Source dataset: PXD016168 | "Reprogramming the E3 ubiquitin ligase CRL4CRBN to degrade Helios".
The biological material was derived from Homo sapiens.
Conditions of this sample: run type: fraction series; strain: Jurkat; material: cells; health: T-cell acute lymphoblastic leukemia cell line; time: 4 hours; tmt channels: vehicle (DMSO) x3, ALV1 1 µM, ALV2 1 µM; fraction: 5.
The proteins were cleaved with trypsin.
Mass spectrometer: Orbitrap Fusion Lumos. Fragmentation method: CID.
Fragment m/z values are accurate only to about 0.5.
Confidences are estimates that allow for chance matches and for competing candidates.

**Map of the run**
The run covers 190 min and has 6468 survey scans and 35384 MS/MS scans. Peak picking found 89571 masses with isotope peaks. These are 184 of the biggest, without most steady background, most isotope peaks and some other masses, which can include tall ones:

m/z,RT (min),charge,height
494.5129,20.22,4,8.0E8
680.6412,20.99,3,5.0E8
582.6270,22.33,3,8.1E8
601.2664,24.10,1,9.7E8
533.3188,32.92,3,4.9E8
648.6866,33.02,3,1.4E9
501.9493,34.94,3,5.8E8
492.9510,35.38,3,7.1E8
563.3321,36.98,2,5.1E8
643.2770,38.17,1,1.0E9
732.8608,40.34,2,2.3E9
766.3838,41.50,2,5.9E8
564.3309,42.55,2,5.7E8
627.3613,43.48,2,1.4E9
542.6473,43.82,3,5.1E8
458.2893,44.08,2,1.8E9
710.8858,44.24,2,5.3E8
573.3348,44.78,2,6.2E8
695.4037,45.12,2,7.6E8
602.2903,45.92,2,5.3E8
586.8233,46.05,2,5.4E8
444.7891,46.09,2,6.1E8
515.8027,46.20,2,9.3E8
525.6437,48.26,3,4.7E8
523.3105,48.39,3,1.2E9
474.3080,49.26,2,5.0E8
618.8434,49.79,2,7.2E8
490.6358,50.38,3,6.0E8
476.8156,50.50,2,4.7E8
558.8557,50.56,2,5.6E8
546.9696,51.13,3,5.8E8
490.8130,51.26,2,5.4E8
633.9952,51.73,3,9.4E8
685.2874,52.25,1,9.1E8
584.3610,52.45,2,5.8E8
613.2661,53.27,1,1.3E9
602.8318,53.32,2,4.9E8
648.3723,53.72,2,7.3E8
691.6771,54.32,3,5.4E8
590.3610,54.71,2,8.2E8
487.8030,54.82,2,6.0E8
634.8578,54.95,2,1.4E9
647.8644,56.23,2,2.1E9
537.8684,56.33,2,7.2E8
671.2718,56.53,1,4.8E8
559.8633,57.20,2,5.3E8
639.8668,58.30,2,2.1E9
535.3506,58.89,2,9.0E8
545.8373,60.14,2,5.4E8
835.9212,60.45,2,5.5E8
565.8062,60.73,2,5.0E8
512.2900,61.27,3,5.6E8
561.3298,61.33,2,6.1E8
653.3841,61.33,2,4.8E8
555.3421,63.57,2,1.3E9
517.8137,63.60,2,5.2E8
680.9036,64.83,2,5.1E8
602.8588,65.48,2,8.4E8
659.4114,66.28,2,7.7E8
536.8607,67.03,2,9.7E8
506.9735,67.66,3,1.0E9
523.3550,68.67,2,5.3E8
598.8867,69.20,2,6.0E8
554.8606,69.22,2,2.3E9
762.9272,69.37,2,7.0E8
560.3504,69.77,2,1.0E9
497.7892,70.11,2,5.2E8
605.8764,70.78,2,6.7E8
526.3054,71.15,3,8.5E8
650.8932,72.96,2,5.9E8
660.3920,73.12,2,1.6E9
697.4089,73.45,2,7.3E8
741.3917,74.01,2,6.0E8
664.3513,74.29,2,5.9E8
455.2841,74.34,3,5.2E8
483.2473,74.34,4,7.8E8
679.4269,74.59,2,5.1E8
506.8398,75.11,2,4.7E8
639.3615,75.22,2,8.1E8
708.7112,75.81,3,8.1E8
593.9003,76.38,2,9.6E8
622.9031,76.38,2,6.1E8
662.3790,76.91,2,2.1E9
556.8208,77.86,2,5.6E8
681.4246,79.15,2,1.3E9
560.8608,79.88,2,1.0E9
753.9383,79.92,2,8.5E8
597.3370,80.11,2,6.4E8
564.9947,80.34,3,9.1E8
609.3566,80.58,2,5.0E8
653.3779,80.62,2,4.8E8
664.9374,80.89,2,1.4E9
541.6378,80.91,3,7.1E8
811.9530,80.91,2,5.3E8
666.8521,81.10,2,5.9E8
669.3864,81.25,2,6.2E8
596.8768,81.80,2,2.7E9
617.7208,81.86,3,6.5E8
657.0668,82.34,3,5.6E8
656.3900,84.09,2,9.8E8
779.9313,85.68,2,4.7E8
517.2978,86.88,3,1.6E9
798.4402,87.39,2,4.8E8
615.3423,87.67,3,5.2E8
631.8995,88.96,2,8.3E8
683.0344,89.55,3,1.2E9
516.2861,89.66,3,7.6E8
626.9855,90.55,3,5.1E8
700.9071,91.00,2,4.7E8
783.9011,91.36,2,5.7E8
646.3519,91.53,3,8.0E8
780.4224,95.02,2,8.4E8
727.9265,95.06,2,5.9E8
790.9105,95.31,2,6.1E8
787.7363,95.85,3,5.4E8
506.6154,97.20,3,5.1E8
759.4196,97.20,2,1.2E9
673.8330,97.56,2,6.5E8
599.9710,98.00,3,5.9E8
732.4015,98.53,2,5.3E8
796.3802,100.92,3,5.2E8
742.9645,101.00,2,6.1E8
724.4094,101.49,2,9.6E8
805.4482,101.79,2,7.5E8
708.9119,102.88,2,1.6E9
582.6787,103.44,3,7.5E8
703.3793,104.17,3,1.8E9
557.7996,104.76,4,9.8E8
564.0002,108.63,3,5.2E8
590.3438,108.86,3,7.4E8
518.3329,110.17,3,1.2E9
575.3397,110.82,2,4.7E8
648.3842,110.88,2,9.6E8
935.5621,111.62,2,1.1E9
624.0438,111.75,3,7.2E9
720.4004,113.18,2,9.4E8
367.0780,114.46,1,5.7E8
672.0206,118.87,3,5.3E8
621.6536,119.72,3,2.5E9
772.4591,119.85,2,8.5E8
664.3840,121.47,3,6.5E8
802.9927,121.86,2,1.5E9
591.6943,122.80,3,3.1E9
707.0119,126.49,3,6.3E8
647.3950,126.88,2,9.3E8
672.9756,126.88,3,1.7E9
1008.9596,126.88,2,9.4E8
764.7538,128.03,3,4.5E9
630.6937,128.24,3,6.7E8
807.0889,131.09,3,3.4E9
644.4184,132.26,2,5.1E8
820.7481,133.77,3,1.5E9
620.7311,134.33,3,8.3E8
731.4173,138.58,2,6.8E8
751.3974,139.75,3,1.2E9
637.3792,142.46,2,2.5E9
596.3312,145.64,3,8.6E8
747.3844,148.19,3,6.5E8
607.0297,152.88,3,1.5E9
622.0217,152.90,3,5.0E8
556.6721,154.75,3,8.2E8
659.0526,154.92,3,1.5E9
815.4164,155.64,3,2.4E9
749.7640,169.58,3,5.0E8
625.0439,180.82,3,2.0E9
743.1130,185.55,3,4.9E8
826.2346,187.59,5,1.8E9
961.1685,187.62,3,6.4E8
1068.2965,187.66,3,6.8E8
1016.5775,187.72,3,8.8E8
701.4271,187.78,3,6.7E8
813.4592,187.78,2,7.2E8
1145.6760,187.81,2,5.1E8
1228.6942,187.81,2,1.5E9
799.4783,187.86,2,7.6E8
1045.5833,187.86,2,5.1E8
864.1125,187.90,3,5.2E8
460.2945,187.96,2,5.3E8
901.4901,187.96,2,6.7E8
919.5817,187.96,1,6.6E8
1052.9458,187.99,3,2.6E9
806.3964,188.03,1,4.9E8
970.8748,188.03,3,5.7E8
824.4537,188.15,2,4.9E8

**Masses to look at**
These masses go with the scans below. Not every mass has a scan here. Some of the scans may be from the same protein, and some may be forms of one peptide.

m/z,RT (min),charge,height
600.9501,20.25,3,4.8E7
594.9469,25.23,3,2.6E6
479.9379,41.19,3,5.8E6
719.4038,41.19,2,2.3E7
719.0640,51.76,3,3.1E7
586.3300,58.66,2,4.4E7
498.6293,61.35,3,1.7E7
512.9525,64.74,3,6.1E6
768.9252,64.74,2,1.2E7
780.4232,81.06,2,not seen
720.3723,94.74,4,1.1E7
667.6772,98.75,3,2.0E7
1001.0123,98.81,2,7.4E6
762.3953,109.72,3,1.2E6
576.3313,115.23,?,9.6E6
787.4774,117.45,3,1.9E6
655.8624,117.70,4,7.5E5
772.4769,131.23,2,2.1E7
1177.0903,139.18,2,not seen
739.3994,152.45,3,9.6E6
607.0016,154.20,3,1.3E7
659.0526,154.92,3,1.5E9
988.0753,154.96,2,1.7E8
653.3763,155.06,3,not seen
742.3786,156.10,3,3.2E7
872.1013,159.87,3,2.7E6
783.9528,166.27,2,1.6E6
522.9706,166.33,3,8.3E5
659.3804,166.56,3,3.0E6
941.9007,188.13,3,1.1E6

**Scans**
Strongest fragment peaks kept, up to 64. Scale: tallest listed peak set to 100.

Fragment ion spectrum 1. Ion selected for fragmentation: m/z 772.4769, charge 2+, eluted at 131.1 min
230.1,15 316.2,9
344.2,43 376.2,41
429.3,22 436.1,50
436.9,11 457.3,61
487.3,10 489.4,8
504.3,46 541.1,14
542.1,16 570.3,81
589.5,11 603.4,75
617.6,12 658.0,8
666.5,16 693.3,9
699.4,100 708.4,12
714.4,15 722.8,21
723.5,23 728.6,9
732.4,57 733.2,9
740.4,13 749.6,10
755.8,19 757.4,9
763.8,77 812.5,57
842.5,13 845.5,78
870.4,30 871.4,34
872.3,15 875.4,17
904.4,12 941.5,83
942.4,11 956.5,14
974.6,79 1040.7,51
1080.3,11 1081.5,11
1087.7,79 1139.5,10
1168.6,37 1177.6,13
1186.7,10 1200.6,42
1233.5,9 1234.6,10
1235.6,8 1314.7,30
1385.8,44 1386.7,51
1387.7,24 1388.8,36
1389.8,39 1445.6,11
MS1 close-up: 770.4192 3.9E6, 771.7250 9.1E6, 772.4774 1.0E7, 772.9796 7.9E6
Assignment: [+229.1629]-NLLELEVQK[+229.1629] (prob. 99%)
Protein: Outer kinetochore KNL1 complex subunit KNL1 (KNL1, Q8NG31)
Ion assignments: a1 = 316.2, b1 = 344.2, y1 = 376.2, a2 = 429.3, b2 = 457.3, y2-NH3 = 487.3, y2 = 504.3, b3 = 570.3, y3 = 603.4, b4 = 699.4, y4-H2O = 714.4, y4 = 732.4, precursor-H2O^2+ = 763.8, b5 = 812.5, y5 = 845.5, b6 = 941.5, b6 isotope = 942.4, y6-H2O = 956.5, y6 = 974.6, b7 = 1040.7, y7 = 1087.7, b8 = 1168.6, y8 = 1200.6

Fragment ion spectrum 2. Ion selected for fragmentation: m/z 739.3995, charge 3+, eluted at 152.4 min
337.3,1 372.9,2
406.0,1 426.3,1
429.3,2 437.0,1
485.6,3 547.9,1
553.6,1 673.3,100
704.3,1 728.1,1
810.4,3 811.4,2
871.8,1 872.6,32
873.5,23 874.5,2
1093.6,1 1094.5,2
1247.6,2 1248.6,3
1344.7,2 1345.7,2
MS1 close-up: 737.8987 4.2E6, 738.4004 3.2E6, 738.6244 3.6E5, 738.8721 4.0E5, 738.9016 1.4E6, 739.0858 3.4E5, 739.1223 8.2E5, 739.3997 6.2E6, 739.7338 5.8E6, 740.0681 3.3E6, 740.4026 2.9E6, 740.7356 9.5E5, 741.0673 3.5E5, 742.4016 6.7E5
Assignment: [+229.1629]-AQPFAQPPGPWPLSSPGPR (prob. 90%)
Protein: MAPK regulated corepressor interacting protein 2 (MCRIP2, Q9BUT9)
Ion assignments: b5^2+ = 372.9, y4 = 426.3, b2 = 429.3, b7^2+ = 485.6, b4 or y13^2+ = 673.3, y8 = 810.4, y8 isotope = 811.4, b6 = 872.6, b6 isotope = 873.5, y10 = 1093.6, y12 = 1247.6, y13 = 1344.7

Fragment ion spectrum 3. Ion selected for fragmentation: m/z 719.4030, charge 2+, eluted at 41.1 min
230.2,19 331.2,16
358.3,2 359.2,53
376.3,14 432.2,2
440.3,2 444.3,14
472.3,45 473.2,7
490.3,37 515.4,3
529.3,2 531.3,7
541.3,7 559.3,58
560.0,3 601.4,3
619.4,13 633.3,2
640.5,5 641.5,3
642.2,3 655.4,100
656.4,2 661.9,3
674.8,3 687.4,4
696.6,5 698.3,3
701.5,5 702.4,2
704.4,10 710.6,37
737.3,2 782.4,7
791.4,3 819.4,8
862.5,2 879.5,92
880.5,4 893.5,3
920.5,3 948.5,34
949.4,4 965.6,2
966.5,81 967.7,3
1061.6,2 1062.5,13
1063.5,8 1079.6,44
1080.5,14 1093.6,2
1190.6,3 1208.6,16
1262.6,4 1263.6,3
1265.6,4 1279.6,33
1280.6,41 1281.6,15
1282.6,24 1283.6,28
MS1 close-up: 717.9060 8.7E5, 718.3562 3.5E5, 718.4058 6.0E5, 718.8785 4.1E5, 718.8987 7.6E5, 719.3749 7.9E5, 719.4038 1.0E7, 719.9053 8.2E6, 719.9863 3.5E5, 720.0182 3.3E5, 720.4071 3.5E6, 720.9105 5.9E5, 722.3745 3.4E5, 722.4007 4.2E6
Assignment: [+229.1629]-EISPYENK[+229.1629] (prob. 99%)
Protein: Outer kinetochore KNL1 complex subunit KNL1 (KNL1, Q8NG31)
Ion assignments: a1 = 331.2, y1-H2O = 358.3, b1 = 359.2, y1 = 376.3, a2 = 444.3, b2 = 472.3, y2 = 490.3, a3 = 531.3, b3-H2O = 541.3, b3 = 559.3, y3-H2O = 601.4, y3 = 619.4, b4 = 656.4, precursor-H2O^2+ = 710.6, y4 = 782.4, a5 = 791.4, b5 = 819.4, y5-NH3 = 862.5, y5 = 879.5, y5 isotope = 880.5, a6 = 920.5, b6 = 948.5, y6 = 966.5, y6 isotope = 967.7, y7-H2O = 1061.6, b7 = 1062.5, b7 isotope = 1063.5, y7 = 1079.6, y7 isotope = 1080.5

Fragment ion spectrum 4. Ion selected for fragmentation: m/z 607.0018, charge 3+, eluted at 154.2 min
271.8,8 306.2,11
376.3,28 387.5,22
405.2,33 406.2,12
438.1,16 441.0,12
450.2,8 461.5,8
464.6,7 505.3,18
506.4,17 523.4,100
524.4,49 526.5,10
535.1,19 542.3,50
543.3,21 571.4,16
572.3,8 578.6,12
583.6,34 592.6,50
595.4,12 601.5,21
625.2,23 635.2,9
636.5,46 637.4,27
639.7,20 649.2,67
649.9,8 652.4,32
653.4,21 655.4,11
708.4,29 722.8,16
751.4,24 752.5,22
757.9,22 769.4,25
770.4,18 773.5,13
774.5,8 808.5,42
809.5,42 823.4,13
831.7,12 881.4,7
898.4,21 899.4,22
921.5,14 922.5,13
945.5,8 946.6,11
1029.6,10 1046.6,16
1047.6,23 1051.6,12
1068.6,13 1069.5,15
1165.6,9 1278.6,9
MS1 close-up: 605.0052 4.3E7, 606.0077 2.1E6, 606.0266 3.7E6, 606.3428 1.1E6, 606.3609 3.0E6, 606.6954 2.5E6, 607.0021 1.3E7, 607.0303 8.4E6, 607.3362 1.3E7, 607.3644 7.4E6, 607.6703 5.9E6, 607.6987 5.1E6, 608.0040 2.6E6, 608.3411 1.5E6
Assignment: [+229.1629]-FQFVGIENIHVMR (prob. 99%)
Protein: Phosphatidylinositol-3,5-bisphosphate 3-phosphatase MTMR6 (MTMR6, Q9Y217)
Ion assignments: y4^2+ = 271.8, y2 = 306.2, y3 = 405.2, y3 isotope = 406.2, b6^2+ = 461.5, b2 = 505.3, y9^2+ = 535.1, y4 = 542.3, y4 isotope = 543.3, b9^2+ = 639.7, b3 = 652.4, y5 = 655.4, b10^2+ = 708.4, b4 = 751.4, y6 = 769.4, b5 = 808.5, b12^2+ = 823.4, y7-NH3 = 881.4, y7 = 898.4, b6 = 921.5, y9-NH3 = 1051.6, y9 = 1068.6

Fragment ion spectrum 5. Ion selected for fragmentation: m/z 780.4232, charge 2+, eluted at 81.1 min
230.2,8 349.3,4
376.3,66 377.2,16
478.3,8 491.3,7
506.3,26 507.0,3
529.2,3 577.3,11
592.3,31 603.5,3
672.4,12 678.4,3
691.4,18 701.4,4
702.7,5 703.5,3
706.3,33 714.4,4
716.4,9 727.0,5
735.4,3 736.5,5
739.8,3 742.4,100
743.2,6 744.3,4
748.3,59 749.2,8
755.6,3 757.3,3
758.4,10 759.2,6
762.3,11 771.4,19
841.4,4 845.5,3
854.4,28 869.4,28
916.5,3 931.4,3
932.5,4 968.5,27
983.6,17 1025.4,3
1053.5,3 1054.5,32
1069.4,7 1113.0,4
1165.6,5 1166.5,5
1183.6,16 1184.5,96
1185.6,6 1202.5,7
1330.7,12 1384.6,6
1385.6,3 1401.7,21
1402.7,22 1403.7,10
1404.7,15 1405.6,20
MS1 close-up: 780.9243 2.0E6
Assignment: [+229.1629]-FEAEYVTDK[+229.1629] (prob. 99%)
Protein: Motile sperm domain-containing protein 2 (MOSPD2, Q8NHP6)
Ion assignments: a1 = 349.3, y1 = 376.3, b1 = 377.2, a2 = 478.3, y2 = 491.3, b2 = 506.3, b3 = 577.3, y3 = 592.3, a4 = 678.4, y4 = 691.4, b4 = 706.3, precursor-H2O^2+ = 771.4, a5 = 841.4, y5 = 854.4, b5 = 869.4, b6 = 968.5, y6 = 983.6, y7 = 1054.5, b7 = 1069.4, y8-H2O = 1165.6, y8 = 1183.6, b8 = 1184.5, b8 isotope = 1185.6

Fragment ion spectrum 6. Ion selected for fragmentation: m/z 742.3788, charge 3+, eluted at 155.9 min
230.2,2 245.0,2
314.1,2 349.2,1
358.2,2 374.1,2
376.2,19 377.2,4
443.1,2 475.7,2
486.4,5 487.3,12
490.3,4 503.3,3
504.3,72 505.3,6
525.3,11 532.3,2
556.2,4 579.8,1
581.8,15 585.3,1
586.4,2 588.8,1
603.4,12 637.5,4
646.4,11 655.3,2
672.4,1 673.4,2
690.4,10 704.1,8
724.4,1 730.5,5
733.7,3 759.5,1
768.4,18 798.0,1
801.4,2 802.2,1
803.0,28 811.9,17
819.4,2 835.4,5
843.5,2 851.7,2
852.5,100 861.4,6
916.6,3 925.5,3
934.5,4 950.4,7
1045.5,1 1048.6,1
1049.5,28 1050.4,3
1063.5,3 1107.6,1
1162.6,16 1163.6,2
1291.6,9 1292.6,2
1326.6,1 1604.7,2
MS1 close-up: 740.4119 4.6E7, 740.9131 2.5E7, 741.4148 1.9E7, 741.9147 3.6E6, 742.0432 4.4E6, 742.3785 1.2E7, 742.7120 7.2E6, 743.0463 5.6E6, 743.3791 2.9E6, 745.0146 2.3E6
Assignment: [+229.1629]-SNC[+57.0215]IMDVLEDESVQK[+229.1629] (prob. 99%)
Protein: Outer kinetochore KNL1 complex subunit KNL1 (KNL1, Q8NG31)
Ion assignments: y1 = 376.2, y1 isotope = 377.2, b6^2+ = 475.7, y2-H2O = 486.4, y2-NH3 = 487.3, y2 = 504.3, y2 isotope = 505.3, b7^2+ = 525.3, b8^2+ = 581.8, y3 = 603.4, b9-H2O^2+ = 637.5, b9^2+ = 646.4, y4 = 690.4, b11^2+ = 768.4, y5-H2O = 801.4, b12-H2O^2+ = 803.0, b12^2+ = 811.9, y5 = 819.4, b5 = 835.4, b13-H2O^2+ = 852.5, b13^2+ = 861.4, b14^2+ = 925.5, y6 = 934.5, b6 = 950.4, b7 = 1049.5, b7 isotope = 1050.4, y7 = 1063.5, b8 = 1162.6, b8 isotope = 1163.6, b9 = 1291.6, b9 isotope = 1292.6, b12-H2O = 1604.7

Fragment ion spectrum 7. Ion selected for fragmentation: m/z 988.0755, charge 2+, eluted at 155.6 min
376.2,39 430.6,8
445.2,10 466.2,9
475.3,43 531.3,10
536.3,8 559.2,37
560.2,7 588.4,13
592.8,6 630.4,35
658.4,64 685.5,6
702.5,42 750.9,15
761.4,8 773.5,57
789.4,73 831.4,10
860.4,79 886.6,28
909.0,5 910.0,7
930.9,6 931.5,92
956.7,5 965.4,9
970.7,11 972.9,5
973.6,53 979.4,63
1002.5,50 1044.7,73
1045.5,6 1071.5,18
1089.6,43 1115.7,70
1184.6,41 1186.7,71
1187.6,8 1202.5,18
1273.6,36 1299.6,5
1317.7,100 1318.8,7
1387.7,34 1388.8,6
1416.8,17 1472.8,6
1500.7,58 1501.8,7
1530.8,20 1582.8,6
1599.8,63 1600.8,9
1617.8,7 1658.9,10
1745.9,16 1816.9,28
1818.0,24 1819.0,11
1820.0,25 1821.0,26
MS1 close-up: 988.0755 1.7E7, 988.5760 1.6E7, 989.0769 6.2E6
Assignment: [+229.1629]-SQNVMAAASIANIVK[+229.1629] (prob. 99%)
Protein: T-complex protein 1 subunit alpha (TCP1, P17987)
Ion assignments: y1 = 376.2, b2 = 445.2, y2 = 475.3, a3 = 531.3, b3 = 559.2, b3 isotope = 560.2, y3 = 588.4, a4 = 630.4, b4 = 658.4, y4-NH3 = 685.5, y4 = 702.5, a5 = 761.4, y5 = 773.5, b5 = 789.4, b6 = 860.4, y6 = 886.6, b7 = 931.5, y7-NH3 = 956.7, y7 = 973.6, precursor-H2O^2+ = 979.4, b8 = 1002.5, y8 = 1044.7, y8 isotope = 1045.5, b9-H2O = 1071.5, b9 = 1089.6, y9 = 1115.7, b10-H2O = 1184.6, y10 = 1186.7, y10 isotope = 1187.6, b10 = 1202.5, b11 = 1273.6, y11-H2O = 1299.6, y11 = 1317.7, y11 isotope = 1318.8, b12 = 1387.7, b12 isotope = 1388.8, y12 = 1416.8, a13 = 1472.8, b13 = 1500.7, b13 isotope = 1501.8, y13 = 1530.8, b14-NH3 = 1582.8, b14 = 1599.8, b14 isotope = 1600.8, y14 = 1658.9

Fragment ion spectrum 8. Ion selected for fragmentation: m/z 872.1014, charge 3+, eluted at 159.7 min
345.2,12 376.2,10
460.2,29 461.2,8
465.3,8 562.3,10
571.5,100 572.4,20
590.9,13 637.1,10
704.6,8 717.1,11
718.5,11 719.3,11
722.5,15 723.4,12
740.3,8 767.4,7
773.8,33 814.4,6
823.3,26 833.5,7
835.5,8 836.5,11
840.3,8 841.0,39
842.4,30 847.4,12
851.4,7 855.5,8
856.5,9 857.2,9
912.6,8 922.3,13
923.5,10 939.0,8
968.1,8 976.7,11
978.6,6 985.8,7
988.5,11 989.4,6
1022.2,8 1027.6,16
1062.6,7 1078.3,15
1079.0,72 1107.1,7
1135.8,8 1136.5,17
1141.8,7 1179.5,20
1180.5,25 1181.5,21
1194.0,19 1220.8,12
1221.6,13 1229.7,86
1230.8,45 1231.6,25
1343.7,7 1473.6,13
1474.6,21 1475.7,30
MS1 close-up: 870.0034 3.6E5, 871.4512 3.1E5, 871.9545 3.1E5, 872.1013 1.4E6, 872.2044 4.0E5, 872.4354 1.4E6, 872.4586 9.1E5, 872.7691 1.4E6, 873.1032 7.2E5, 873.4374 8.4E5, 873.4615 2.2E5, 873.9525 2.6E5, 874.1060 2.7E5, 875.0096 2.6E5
Assignment: [+229.1629]-DDISLRPDMYPC[+57.0215]SLC[+57.0215]WK[+229.1629] (prob. 99%)
Protein: Vacuolar protein sorting-associated protein 41 homolog (VPS41, P49754)
Ion assignments: b1 = 345.2, y1 = 376.2, b2 = 460.2, b2 isotope = 461.2, b6^2+ = 465.3, y2 = 562.3, b8^2+ = 571.5, b9^2+ = 637.1, b10^2+ = 718.5, y3 = 722.5, b11^2+ = 767.4, y4 = 835.5, b12^2+ = 847.4, y12-H2O^2+ or b6-NH3 = 912.6, y5 = 922.3, y15^2+ = 1078.3, y16^2+ = 1135.8, b8 = 1141.8, y7 = 1179.5, y9 = 1473.6

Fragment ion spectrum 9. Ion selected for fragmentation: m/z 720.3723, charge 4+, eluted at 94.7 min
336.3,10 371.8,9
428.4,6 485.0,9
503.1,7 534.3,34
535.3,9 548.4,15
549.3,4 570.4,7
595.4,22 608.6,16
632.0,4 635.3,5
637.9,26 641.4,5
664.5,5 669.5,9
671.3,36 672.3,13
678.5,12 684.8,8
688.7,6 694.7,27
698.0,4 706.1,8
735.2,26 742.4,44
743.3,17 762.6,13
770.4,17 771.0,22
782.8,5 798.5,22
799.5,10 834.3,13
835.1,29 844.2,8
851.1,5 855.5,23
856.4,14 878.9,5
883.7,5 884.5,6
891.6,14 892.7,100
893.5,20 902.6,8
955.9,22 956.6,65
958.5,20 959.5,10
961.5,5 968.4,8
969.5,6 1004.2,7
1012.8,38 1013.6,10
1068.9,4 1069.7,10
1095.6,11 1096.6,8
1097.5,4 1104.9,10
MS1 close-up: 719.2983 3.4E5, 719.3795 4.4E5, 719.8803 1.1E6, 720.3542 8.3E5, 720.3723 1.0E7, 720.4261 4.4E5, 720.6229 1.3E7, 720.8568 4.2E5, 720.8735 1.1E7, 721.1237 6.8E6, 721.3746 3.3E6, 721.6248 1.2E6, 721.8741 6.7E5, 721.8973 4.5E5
Assignment: [+229.1629]-VLQVEC[+57.0215]HPYLAQNELIAHC[+57.0215]QAR (prob. 99%)
Protein: Aldo-keto reductase family 1 member A1 (AKR1A1, P14550)
Ion assignments: y5^2+ = 336.3, y6^2+ = 371.8, y7^2+ = 428.4, y8^2+ = 485.0, y4 = 534.3, y4 isotope = 535.3, b7^2+ = 548.4, b3 = 570.4, b4 = 669.5, y5 = 671.3, y5 isotope = 672.3, b9^2+ = 678.5, y12^2+ = 706.1, b10^2+ = 735.2, y6 = 742.4, y6 isotope = 743.3, y13^2+ = 762.6, b11^2+ or y19^3+ = 770.4, b5 = 798.5, b5 isotope = 799.5, b12^2+ = 834.3, y14^2+ = 844.2, y7 = 855.5, y7 isotope = 856.4, b13^2+ = 891.6, y15^2+ = 892.7, b14^2+ = 955.9, b6 = 958.5, b6 isotope = 959.5, y8 = 968.4, y8 isotope = 969.5, b15^2+ = 1012.8, b7 = 1095.6, b7 isotope = 1096.6, b17^2+ = 1104.9

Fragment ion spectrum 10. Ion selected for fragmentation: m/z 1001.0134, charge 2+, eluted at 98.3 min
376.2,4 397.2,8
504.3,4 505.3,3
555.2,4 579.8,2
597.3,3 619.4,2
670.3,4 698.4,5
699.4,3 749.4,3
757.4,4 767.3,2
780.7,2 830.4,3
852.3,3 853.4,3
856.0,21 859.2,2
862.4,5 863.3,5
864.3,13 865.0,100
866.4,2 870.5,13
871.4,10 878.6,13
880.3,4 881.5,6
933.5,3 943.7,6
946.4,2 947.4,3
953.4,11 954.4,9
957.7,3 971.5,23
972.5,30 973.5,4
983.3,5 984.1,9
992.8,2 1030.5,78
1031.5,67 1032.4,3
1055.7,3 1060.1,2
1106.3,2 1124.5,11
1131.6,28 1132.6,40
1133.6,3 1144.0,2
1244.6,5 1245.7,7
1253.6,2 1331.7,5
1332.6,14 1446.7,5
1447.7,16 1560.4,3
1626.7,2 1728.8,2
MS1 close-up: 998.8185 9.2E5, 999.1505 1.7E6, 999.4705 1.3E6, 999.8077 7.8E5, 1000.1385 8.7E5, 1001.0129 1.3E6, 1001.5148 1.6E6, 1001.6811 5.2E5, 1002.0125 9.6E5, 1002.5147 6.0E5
Assignment: C[+57.0215]IPALDSLTPANEDQK[+229.1629] (prob. 99%)
Protein: 60 kDa heat shock protein, mitochondrial (HSPD1, P10809)
Ion assignments: y1 = 376.2, y2 = 504.3, b5 = 555.2, y3 = 619.4, b6 = 670.3, b7 = 757.4, y5 = 862.4, y14^2+ = 864.3, b8 = 870.5, y6 = 933.5, b9-H2O = 953.4, b9-H2O isotope = 954.4, b9 = 971.5, y7 = 1030.5, y8 = 1131.6, y9 = 1244.6, b12 = 1253.6, y10 = 1331.7, y11 = 1446.7

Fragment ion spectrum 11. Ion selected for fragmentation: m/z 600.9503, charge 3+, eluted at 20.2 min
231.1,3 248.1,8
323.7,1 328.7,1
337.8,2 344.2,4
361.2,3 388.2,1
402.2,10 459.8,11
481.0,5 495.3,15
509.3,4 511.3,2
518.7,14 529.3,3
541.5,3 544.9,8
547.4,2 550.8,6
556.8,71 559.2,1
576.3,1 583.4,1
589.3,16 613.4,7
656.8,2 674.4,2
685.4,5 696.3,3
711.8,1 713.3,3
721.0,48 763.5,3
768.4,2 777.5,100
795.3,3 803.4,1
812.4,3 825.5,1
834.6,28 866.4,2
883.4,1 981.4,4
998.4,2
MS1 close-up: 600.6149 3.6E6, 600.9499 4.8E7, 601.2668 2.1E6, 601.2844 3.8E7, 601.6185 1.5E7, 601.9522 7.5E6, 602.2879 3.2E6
Assignment: [+229.1629]-HGSYEDAVHSGALND (prob. 99%)
Protein: T-complex protein 1 subunit alpha (TCP1, P17987)
Ion assignments: y2-NH3 = 231.1, y2 = 248.1, y3-NH3 = 344.2, y3 = 361.2, b5^2+ = 402.2, b6^2+ = 459.8, b7^2+ = 495.3, b13^3+ = 518.7, b8^2+ = 544.9, b14^3+ = 556.8, b9^2+ = 613.4, b10^2+ = 656.8, b11^2+ = 685.4, y7-NH3 = 696.3, y7 = 713.3, b12^2+ = 721.0, b13-H2O^2+ = 768.4, b13^2+ = 777.5, y8-NH3 = 795.3, y8 = 812.4, b14^2+ = 834.6, y9-NH3 = 866.4, y9 = 883.4, y10 = 998.4

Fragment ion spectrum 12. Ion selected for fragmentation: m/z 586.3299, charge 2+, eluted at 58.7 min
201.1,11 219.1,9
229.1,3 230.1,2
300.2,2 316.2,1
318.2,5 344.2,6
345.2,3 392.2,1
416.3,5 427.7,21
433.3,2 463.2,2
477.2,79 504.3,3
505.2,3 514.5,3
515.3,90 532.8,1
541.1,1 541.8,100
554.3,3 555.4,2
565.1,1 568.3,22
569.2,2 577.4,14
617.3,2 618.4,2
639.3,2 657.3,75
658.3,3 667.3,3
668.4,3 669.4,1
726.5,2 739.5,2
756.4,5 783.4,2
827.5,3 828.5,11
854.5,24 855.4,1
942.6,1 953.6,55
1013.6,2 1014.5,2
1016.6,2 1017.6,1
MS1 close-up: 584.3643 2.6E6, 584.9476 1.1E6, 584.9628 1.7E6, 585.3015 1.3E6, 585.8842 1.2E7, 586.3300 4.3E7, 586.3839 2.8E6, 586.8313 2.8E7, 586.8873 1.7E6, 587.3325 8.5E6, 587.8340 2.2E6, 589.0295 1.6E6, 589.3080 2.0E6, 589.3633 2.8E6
Assignment: [+229.1629]-SVVPGGGAVEA (prob. 99%)
Protein: T-complex protein 1 subunit alpha (TCP1, P17987)
Ion assignments: y2-H2O = 201.1, y2 = 219.1, y3 = 318.2, b2 = 416.3, b3 = 515.3, precursor-H2O^2+ = 577.4, y8 = 657.3, y8 isotope = 658.3, b6 = 726.5, y9 = 756.4, b7 = 783.4, b8 = 854.5, b8 isotope = 855.4, b9 = 953.6

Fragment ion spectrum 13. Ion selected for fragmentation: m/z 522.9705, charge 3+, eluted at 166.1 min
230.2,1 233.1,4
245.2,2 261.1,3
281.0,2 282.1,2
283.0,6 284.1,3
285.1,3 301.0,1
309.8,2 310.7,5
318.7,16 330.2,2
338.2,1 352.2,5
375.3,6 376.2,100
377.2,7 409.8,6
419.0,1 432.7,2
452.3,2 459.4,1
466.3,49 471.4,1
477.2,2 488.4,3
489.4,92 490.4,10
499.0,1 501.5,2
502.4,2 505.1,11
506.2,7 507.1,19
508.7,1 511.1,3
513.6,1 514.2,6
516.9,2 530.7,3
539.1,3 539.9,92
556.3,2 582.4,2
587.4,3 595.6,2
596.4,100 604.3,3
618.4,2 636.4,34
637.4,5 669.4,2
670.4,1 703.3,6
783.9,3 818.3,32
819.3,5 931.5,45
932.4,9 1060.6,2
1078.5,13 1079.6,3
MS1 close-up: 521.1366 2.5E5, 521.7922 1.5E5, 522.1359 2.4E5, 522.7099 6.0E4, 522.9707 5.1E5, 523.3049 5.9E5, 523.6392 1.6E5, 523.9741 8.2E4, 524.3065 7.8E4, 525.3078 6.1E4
Assignment: [+229.1629]-MQDVDLFIK[+229.1629] (prob. 99%)
Protein: O-phosphoseryl-tRNA(Sec) selenium transferase (SEPSECS, Q9HD40)
Ion assignments: y3^2+ = 318.7, b4^2+ = 352.2, y4^2+ = 375.3, y1 = 376.2, y1 isotope = 377.2, b5^2+ = 409.8, y5^2+ = 432.7, b6^2+ = 466.3, y2 = 489.4, y2 isotope = 490.4, y7^2+ or b7^2+ = 539.9, b8^2+ = 596.4, b3 = 604.3, y3-H2O = 618.4, y3 = 636.4, y3 isotope = 637.4, b4 = 703.3, b5 = 818.3, b5 isotope = 819.3, b6 = 931.5, b6 isotope = 932.4, b7 or y7 = 1078.5

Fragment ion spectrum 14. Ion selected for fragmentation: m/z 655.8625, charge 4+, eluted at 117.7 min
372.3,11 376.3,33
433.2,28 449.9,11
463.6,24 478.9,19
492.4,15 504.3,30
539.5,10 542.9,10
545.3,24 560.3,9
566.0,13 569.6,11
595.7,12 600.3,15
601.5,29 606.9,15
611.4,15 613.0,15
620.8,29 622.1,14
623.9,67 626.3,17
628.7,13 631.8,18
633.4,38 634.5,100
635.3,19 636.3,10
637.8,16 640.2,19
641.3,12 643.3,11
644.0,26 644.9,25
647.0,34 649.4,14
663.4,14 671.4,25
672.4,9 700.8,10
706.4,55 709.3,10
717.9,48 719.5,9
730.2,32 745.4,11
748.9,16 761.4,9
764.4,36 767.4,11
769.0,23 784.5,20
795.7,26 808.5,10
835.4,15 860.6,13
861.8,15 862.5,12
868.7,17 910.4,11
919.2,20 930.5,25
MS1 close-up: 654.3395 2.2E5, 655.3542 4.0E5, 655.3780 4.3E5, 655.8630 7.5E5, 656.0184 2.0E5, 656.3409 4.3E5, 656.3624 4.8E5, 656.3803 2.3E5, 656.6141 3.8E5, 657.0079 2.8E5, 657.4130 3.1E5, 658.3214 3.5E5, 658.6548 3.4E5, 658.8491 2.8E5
Assignment: [+229.1629]-VTAVALTDSVHNVWHQEAGK[+229.1629] (prob. 99%)
Protein: Cotranscriptional regulator ARB2A (ARB2A, Q8WUF8)
Ion assignments: y1 = 376.3, y2 = 433.2, y3 = 504.3, b4 = 600.3, y4 = 633.4, b5 = 671.4, b5 isotope = 672.4, b17^3+ = 706.4, y10^2+ = 717.9, b12^2+ = 719.5, b18^3+ = 730.2, y5 = 761.4, y11^2+ = 767.4, b13^2+ = 769.0, b6 = 784.5, y13^2+ = 868.7, y14^2+ = 919.2, b15^2+ = 930.5

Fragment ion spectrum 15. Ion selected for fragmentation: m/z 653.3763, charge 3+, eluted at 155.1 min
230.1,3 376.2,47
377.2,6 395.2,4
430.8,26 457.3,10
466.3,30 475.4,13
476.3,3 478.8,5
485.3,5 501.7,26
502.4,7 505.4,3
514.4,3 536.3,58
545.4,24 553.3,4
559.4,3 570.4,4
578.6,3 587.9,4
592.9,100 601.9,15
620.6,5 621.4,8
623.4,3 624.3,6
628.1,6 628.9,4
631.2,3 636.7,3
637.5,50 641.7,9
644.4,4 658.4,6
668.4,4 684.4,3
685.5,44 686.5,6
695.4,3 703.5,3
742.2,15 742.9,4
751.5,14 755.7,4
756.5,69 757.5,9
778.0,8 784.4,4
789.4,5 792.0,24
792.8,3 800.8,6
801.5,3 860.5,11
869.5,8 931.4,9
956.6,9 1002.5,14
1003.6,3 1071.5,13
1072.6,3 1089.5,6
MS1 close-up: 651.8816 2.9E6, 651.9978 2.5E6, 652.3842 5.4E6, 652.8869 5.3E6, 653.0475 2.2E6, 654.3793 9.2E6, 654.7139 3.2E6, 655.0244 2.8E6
Against scan 7, this peptide measures about 17.03 Da lighter. The peaks in common include scan 7's b4, b5, b6, b7, b8, b9, y1 and y2. Shifted by that mass: that scan's y4 to 685.5, y5 to 756.5, y6 to 869.5, y7 to 956.6.
Assignment: [+229.1629]-SQNVMAAASIAN[-17.0265]IVK[+229.1629] (prob. 75%); alternatively none of these (prob. 25%)
Protein: T-complex protein 1 subunit alpha (TCP1, P17987), if the peptide is right
Ion assignments: y1 = 376.2, y1 isotope = 377.2, b6^2+ = 430.8, y2-H2O or b7-H2O^2+ = 457.3, b7^2+ = 466.3, y2 = 475.4, y2 isotope = 476.3, y7^2+ = 478.8, b8^2+ = 501.7, y8^2+ = 514.4, b9-H2O^2+ = 536.3, b9^2+ = 545.4, b3 = 559.4, y3-H2O = 570.4, b10-H2O^2+ = 592.9, b10^2+ = 601.9, b11^2+ = 637.5, b4 = 658.4, y4-NH3 = 668.4, y4 = 685.5, y4 isotope = 686.5, b13^2+ = 742.2, y5 = 756.5, b5 = 789.4, b14^2+ = 792.0, b6 = 860.5, y6 = 869.5, b7 = 931.4, y7 = 956.6, b8 = 1002.5, b8 isotope = 1003.6, b9-H2O = 1071.5, b9-H2O isotope = 1072.6, b9 = 1089.5

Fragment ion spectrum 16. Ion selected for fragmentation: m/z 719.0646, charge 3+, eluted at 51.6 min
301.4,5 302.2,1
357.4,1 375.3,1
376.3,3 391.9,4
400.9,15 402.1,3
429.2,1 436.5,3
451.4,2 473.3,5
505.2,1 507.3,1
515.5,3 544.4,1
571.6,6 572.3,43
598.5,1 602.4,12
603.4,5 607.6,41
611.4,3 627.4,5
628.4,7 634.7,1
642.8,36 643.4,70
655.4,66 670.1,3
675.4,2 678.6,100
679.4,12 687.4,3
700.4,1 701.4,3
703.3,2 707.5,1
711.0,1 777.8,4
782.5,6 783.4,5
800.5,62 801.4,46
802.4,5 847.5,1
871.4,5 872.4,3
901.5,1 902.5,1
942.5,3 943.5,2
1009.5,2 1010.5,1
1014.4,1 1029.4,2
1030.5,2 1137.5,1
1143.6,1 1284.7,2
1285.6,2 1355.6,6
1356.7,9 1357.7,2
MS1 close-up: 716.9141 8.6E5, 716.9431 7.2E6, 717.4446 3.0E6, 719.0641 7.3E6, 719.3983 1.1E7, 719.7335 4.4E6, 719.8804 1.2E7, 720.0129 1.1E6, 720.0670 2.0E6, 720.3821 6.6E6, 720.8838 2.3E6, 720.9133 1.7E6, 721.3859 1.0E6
Assignment: [+229.1629]-QDQSNVQIAAAPTPEK[+229.1629] (prob. 99%)
Protein: Outer kinetochore KNL1 complex subunit KNL1 (KNL1, Q8NG31)
Ion assignments: y1 = 376.3, y5^2+ = 400.9, b2 = 473.3, b8^2+ = 572.3, y3 = 602.4, y3 isotope = 603.4, b9^2+ = 607.6, b10^2+ = 642.8, b11^2+ = 678.6, y5-H2O = 782.5, y5 = 800.5, b5 = 802.4, y6 = 871.4, y6 isotope = 872.4, b6 = 901.5, y7 = 942.5, y7 isotope = 943.5, b10 = 1284.7, b11 = 1355.6

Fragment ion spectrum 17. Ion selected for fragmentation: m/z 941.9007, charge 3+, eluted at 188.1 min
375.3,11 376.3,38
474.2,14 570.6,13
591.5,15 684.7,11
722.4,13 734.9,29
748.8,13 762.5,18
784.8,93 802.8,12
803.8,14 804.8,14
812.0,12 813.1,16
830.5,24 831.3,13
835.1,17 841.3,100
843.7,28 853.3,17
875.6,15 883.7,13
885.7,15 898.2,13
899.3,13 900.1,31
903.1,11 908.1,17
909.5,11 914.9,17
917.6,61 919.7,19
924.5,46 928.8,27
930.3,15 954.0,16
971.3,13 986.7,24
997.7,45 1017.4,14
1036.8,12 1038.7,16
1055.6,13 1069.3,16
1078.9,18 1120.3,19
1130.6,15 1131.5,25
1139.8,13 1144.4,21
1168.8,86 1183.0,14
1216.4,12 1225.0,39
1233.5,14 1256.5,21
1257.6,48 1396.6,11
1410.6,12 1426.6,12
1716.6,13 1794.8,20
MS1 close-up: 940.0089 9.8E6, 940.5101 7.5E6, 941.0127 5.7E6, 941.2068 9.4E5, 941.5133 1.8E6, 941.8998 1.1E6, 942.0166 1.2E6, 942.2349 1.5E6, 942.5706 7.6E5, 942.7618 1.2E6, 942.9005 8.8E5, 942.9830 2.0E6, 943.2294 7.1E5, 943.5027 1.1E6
Assignment: [+229.1629]-IPEDVSGLVSLEVLILSNNLLK[+229.1629] (prob. 90%)
Protein: Leucine-rich repeat protein SHOC-2 (SHOC2, Q9UQ13)
Ion assignments: y1 = 376.3, b12^2+ = 734.9, b13^2+ = 784.8, y5 = 830.5, y5 isotope = 831.3, b14^2+ = 841.3, y14-H2O^2+ = 883.7, b7-H2O = 909.5, y6 = 917.6, b16^2+ = 954.0, b17^2+ = 997.7, b9 = 1139.8, b21^2+ = 1225.0

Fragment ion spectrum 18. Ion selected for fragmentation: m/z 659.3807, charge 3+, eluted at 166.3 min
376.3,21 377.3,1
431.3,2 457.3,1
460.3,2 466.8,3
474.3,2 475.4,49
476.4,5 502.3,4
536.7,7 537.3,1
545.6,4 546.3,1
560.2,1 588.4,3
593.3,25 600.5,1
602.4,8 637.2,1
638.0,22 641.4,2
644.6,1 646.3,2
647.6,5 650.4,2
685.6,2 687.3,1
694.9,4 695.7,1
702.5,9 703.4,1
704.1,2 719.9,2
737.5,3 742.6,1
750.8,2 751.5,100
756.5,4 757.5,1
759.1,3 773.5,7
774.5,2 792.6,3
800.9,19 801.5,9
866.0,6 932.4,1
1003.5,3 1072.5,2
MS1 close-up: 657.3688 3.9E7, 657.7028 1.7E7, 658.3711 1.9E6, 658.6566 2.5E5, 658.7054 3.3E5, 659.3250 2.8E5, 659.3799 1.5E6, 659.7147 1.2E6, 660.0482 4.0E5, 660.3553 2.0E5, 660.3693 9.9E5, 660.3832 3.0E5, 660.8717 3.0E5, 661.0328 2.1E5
Compared with scan 7, this peptide measures about 0.98 Da heavier. The peaks in common include scan 7's y1, y2, y3, y4 and y5.
Assignment: [+229.1629]-SQN[+0.9840]VMAAASIANIVK[+229.1629] (prob. 80%); alternatively [+229.1629]-SQ[+0.9840]NVMAAASIANIVK[+229.1629] (prob. 20%)
Localization is not certain.
Protein: T-complex protein 1 subunit alpha (TCP1, P17987)
Ion assignments for the first candidate: y1 = 376.3, y1 isotope = 377.3, b7^2+ = 466.8, y2 = 475.4, y2 isotope = 476.4, b8^2+ = 502.3, y3 = 588.4, b10-H2O^2+ = 593.3, b10^2+ = 602.4, b11^2+ = 638.0, b12^2+ = 694.9, y4 = 702.5, y4 isotope = 703.4, b13^2+ = 751.5, y5-NH3 = 756.5, y5-NH3 isotope = 757.5, y5 = 773.5, y5 isotope = 774.5, b14^2+ = 800.9, b7 = 932.4, b8 = 1003.5, b9-H2O = 1072.5

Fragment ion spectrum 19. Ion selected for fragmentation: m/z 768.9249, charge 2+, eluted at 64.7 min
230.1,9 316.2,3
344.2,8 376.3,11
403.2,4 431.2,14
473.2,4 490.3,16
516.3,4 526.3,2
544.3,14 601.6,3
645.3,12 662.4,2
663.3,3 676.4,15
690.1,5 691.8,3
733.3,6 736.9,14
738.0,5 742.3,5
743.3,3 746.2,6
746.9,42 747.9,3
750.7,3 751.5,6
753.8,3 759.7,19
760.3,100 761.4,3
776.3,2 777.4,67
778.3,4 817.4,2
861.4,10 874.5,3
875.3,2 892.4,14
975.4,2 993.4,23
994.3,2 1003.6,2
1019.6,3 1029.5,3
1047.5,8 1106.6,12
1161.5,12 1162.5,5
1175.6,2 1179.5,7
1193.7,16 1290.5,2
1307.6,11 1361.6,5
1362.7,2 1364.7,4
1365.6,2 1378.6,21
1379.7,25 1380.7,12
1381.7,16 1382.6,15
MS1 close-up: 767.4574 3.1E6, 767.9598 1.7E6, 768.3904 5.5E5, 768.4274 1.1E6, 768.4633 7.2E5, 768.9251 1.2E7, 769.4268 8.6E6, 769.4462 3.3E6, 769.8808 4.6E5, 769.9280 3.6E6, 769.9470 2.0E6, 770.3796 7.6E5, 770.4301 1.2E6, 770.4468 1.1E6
Assignment: [+229.1629]-NSLTDTWNK[+229.1629] (prob. 99%)
Protein: Outer kinetochore KNL1 complex subunit KNL1 (KNL1, Q8NG31)
Ion assignments: a1 = 316.2, b1 = 344.2, y1 = 376.3, a2 = 403.2, b2 = 431.2, y2-NH3 = 473.2, y2 = 490.3, a3 = 516.3, b3-H2O = 526.3, b3 = 544.3, b4 = 645.3, y3 = 676.4, b5-H2O = 742.3, precursor-H2O^2+ = 759.7, y4 = 777.4, y4 isotope = 778.3, b6 = 861.4, y5-H2O = 874.5, y5 = 892.4, y6-H2O = 975.4, y6 = 993.4, y6 isotope = 994.3, a7 = 1019.6, b7-H2O = 1029.5, b7 = 1047.5, y7 = 1106.6, b8 = 1161.5, b8 isotope = 1162.5, y8-H2O = 1175.6, y8 = 1193.7

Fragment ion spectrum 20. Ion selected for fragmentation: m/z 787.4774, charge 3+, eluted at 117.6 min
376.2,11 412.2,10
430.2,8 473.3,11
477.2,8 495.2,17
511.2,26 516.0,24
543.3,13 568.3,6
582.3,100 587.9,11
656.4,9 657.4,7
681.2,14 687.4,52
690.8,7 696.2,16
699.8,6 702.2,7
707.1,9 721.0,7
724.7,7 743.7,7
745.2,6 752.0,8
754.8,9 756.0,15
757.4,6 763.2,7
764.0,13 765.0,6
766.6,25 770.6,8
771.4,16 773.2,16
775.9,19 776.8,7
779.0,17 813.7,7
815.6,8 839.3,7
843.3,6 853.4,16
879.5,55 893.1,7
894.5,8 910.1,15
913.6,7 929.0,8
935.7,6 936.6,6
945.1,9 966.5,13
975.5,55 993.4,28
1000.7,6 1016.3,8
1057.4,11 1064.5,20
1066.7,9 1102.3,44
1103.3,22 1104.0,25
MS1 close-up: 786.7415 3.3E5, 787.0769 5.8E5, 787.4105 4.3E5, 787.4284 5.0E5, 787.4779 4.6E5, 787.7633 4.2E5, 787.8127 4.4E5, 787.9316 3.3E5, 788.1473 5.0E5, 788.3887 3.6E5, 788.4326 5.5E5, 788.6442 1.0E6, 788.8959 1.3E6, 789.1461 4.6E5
Assignment: [+229.1629]-TVIIEQSWGSPK[+229.1629]VTK[+229.1629] (prob. 99%)
Protein: 60 kDa heat shock protein, mitochondrial (HSPD1, P10809)
Ion assignments: y1 = 376.2, b2 = 430.2, y2 = 477.2, y5^2+ = 516.0, b3 = 543.3, y7^2+ = 587.9, b4 = 656.4, y8^2+ = 681.2, y9^2+ = 724.7, y11^2+ = 853.4, b12^2+ = 893.1, b6 = 913.6, y13^2+ = 966.5, b14^2+ = 993.4, b7 = 1000.7

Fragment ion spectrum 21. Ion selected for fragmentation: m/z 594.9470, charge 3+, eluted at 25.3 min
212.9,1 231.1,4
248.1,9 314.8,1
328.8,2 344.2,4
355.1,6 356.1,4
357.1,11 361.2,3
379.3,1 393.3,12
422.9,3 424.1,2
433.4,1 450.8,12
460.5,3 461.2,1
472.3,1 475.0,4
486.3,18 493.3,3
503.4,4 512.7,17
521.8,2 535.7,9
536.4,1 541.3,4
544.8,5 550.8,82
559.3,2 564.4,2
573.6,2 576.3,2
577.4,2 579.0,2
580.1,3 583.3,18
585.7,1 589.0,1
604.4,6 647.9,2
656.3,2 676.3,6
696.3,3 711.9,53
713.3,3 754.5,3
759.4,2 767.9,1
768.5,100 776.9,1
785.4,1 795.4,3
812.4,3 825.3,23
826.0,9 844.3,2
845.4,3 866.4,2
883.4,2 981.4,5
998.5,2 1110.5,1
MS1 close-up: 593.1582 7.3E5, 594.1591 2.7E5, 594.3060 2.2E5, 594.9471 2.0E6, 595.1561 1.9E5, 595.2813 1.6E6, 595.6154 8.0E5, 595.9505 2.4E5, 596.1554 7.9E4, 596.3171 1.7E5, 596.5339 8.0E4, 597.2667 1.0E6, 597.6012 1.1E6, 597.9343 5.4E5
Against scan 11, the neutral mass is about 18.01 Da lighter. The peaks in common include that scan's y2, y3, y7, y8, y9 and y10. Shifted by that mass, divided by the ion's charge: scan 11's b5^2+ to 393.3, b6^2+ to 450.8, b7^2+ to 486.3, b8^2+ to 535.7, b9^2+ to 604.4.
Assignment: [+229.1629]-HGS[-18.0106]YEDAVHSGALND (prob. 85%); alternatively none of these (prob. 15%)
Protein: T-complex protein 1 subunit alpha (TCP1, P17987)
Ion assignments: y2-NH3 = 231.1, y2 = 248.1, b4^2+ = 328.8, y3-NH3 = 344.2, y7^2+ = 357.1, y3 = 361.2, b5^2+ = 393.3, b6^2+ = 450.8, b7^2+ = 486.3, b3 = 493.3, b13^3+ = 512.7, b8^2+ = 535.7, b14^3+ = 550.8, y6-NH3 = 559.3, y6 = 576.3, b9^2+ = 604.4, b10^2+ = 647.9, b4 = 656.3, b11^2+ = 676.3, y7-NH3 = 696.3, b12^2+ = 711.9, y7 = 713.3, b13-H2O^2+ = 759.4, b13^2+ = 768.5, y8-NH3 = 795.4, y8 = 812.4, b14^2+ = 825.3, y9 = 883.4, y10-NH3 = 981.4, y10 = 998.5

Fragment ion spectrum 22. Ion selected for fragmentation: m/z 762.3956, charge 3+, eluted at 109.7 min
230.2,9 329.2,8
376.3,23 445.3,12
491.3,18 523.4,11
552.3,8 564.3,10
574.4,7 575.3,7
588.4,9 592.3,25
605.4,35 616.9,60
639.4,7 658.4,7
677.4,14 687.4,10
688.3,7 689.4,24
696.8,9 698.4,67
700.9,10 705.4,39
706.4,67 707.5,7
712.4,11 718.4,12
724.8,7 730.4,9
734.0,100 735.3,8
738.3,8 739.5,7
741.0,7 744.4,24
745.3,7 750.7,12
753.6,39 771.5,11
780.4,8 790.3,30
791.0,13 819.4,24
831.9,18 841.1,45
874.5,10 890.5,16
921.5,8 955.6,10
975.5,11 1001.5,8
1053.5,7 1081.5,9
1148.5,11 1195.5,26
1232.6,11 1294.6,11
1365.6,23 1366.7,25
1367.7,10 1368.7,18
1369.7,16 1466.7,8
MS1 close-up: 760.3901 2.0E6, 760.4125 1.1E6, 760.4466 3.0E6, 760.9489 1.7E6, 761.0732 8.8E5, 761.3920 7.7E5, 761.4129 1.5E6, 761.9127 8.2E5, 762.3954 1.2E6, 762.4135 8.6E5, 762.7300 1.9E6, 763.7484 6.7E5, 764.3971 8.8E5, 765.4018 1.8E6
Assignment: [+229.1629]-VAEELGM[+15.9949]QEYAITNDK[+229.1629] (prob. 99%)
Protein: Ribonuclease 3 (DROSHA, Q9NRR4)
Ion assignments: b1 = 329.2, y1 = 376.3, y2 = 491.3, b8^2+ = 552.3, y3-NH3 = 588.4, y3 = 605.4, b9^2+ = 616.9, b4 = 658.4, y4-NH3 or b10-H2O^2+ = 689.4, b10^2+ = 698.4, y4 = 706.4, y4 isotope = 707.5, b11-H2O^2+ = 724.8, b11^2+ = 734.0, b5 = 771.5, b12^2+ = 790.3, y5 = 819.4, b13-H2O^2+ = 831.9, b13^2+ = 841.1, y6 = 890.5, b15^2+ = 955.6, b7 = 975.5, y7 = 1053.5, b9 = 1232.6, b11 = 1466.7

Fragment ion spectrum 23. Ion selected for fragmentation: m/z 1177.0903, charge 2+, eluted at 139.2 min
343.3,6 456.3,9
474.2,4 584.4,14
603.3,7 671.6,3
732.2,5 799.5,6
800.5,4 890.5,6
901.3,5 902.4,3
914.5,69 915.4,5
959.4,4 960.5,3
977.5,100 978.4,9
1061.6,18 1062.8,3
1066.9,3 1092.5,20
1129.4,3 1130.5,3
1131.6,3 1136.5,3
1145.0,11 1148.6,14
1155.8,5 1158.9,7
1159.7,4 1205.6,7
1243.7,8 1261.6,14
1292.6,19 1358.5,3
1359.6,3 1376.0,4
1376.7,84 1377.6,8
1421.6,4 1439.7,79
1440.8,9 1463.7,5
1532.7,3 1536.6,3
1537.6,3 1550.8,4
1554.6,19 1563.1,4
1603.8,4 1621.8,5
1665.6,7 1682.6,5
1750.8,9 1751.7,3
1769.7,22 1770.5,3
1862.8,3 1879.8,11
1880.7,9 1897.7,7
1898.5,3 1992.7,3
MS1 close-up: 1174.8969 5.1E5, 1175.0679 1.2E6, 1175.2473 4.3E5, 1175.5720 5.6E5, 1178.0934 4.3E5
Assignment: [+229.1629]-ILQSQDFSLDSSAEEEGLR (prob. 99%)
Protein: EEIG family member 2 (EEIG2, Q5T8I3)
Ion assignments: b1 = 343.3, b2 = 456.3, y4 = 474.2, b3 = 584.4, y6 = 732.2, b5 = 799.5, b5 isotope = 800.5, y8 = 890.5, b6 = 914.5, b6 isotope = 915.4, y9-H2O = 959.4, y9 = 977.5, y9 isotope = 978.4, b7 = 1061.6, y10 = 1092.5, b8-H2O = 1130.5, b8-NH3 = 1131.6, b8 = 1148.6, y11 = 1205.6, b9-H2O = 1243.7, b9 = 1261.6, y12 = 1292.6, b10 = 1376.7, b10 isotope = 1377.6, y13-H2O = 1421.6, y13 = 1439.7, y13 isotope = 1440.8, b11 = 1463.7, b12-H2O = 1532.7, y14-H2O = 1536.6, b12 = 1550.8, y14 = 1554.6, b13-H2O = 1603.8, b13 = 1621.8, y15-NH3 = 1665.6, y15 = 1682.6, b14 = 1750.8, y16 = 1769.7, b15-NH3 = 1862.8, b15 or y17-H2O = 1879.8, y17 = 1897.7, y17 isotope = 1898.5

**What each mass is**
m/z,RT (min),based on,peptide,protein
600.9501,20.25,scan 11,[+229.1629]-HGSYEDAVHSGALND,TCP1
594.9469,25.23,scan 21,[+229.1629]-HGS[-18.0106]YEDAVHSGALND,TCP1
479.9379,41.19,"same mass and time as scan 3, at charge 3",[+229.1629]-EISPYENK[+229.1629],KNL1
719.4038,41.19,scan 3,[+229.1629]-EISPYENK[+229.1629],KNL1
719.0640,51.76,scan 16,[+229.1629]-QDQSNVQIAAAPTPEK[+229.1629],KNL1
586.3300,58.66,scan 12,[+229.1629]-SVVPGGGAVEA,TCP1
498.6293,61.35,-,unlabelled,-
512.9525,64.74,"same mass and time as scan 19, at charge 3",[+229.1629]-NSLTDTWNK[+229.1629],KNL1
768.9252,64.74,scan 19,[+229.1629]-NSLTDTWNK[+229.1629],KNL1
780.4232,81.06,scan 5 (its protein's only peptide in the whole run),[+229.1629]-FEAEYVTDK[+229.1629],MOSPD2 (rests on one peptide)
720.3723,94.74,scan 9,[+229.1629]-VLQVEC[+57.0215]HPYLAQNELIAHC[+57.0215]QAR,AKR1A1
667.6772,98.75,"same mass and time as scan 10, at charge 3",C[+57.0215]IPALDSLTPANEDQK[+229.1629],HSPD1
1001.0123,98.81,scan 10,C[+57.0215]IPALDSLTPANEDQK[+229.1629],HSPD1
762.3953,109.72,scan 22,[+229.1629]-VAEELGM[+15.9949]QEYAITNDK[+229.1629],DROSHA
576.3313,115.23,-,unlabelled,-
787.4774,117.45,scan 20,[+229.1629]-TVIIEQSWGSPK[+229.1629]VTK[+229.1629],HSPD1
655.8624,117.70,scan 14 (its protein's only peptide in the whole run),[+229.1629]-VTAVALTDSVHNVWHQEAGK[+229.1629],ARB2A (rests on one peptide)
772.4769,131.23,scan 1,[+229.1629]-NLLELEVQK[+229.1629],KNL1
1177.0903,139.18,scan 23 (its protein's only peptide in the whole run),[+229.1629]-ILQSQDFSLDSSAEEEGLR,EEIG2 (rests on one peptide)
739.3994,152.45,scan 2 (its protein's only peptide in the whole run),[+229.1629]-AQPFAQPPGPWPLSSPGPR,MCRIP2 (rests on one peptide)
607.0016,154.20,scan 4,[+229.1629]-FQFVGIENIHVMR,MTMR6
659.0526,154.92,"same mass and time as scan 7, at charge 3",[+229.1629]-SQNVMAAASIANIVK[+229.1629],TCP1
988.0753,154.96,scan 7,[+229.1629]-SQNVMAAASIANIVK[+229.1629],TCP1
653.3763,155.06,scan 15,[+229.1629]-SQNVMAAASIAN[-17.0265]IVK[+229.1629] (uncertain),"TCP1, if the peptide is right"
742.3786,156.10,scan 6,[+229.1629]-SNC[+57.0215]IMDVLEDESVQK[+229.1629],KNL1
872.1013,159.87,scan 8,[+229.1629]-DDISLRPDMYPC[+57.0215]SLC[+57.0215]WK[+229.1629],VPS41
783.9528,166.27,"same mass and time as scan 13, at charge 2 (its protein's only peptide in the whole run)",[+229.1629]-MQDVDLFIK[+229.1629],SEPSECS (rests on one peptide)
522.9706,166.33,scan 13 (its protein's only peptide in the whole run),[+229.1629]-MQDVDLFIK[+229.1629],SEPSECS (rests on one peptide)
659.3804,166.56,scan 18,[+229.1629]-SQN[+0.9840]VMAAASIANIVK[+229.1629] (site uncertain),TCP1
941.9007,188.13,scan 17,[+229.1629]-IPEDVSGLVSLEVLILSNNLLK[+229.1629],SHOC2

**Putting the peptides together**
- Scans 1, 3, 6, 16 and 19: 5 peptides of Outer kinetochore KNL1 complex subunit KNL1 (KNL1, Q8NG31). These scans cover residues 527-542, 658-666, 847-861, 1771-1778 and 2098-2106 of its 2342 residues.
- Scans 7, 11, 12, 18 and 21: 3 peptides of T-complex protein 1 subunit alpha (TCP1, P17987). These scans cover residues 19-33, 407-417 and 542-556 of its 556 residues. Scan 15 may belong here too.
- Scans 10 and 20: 2 peptides of 60 kDa heat shock protein, mitochondrial (HSPD1, P10809). These scans cover residues 61-75 and 447-462 of its 573 residues.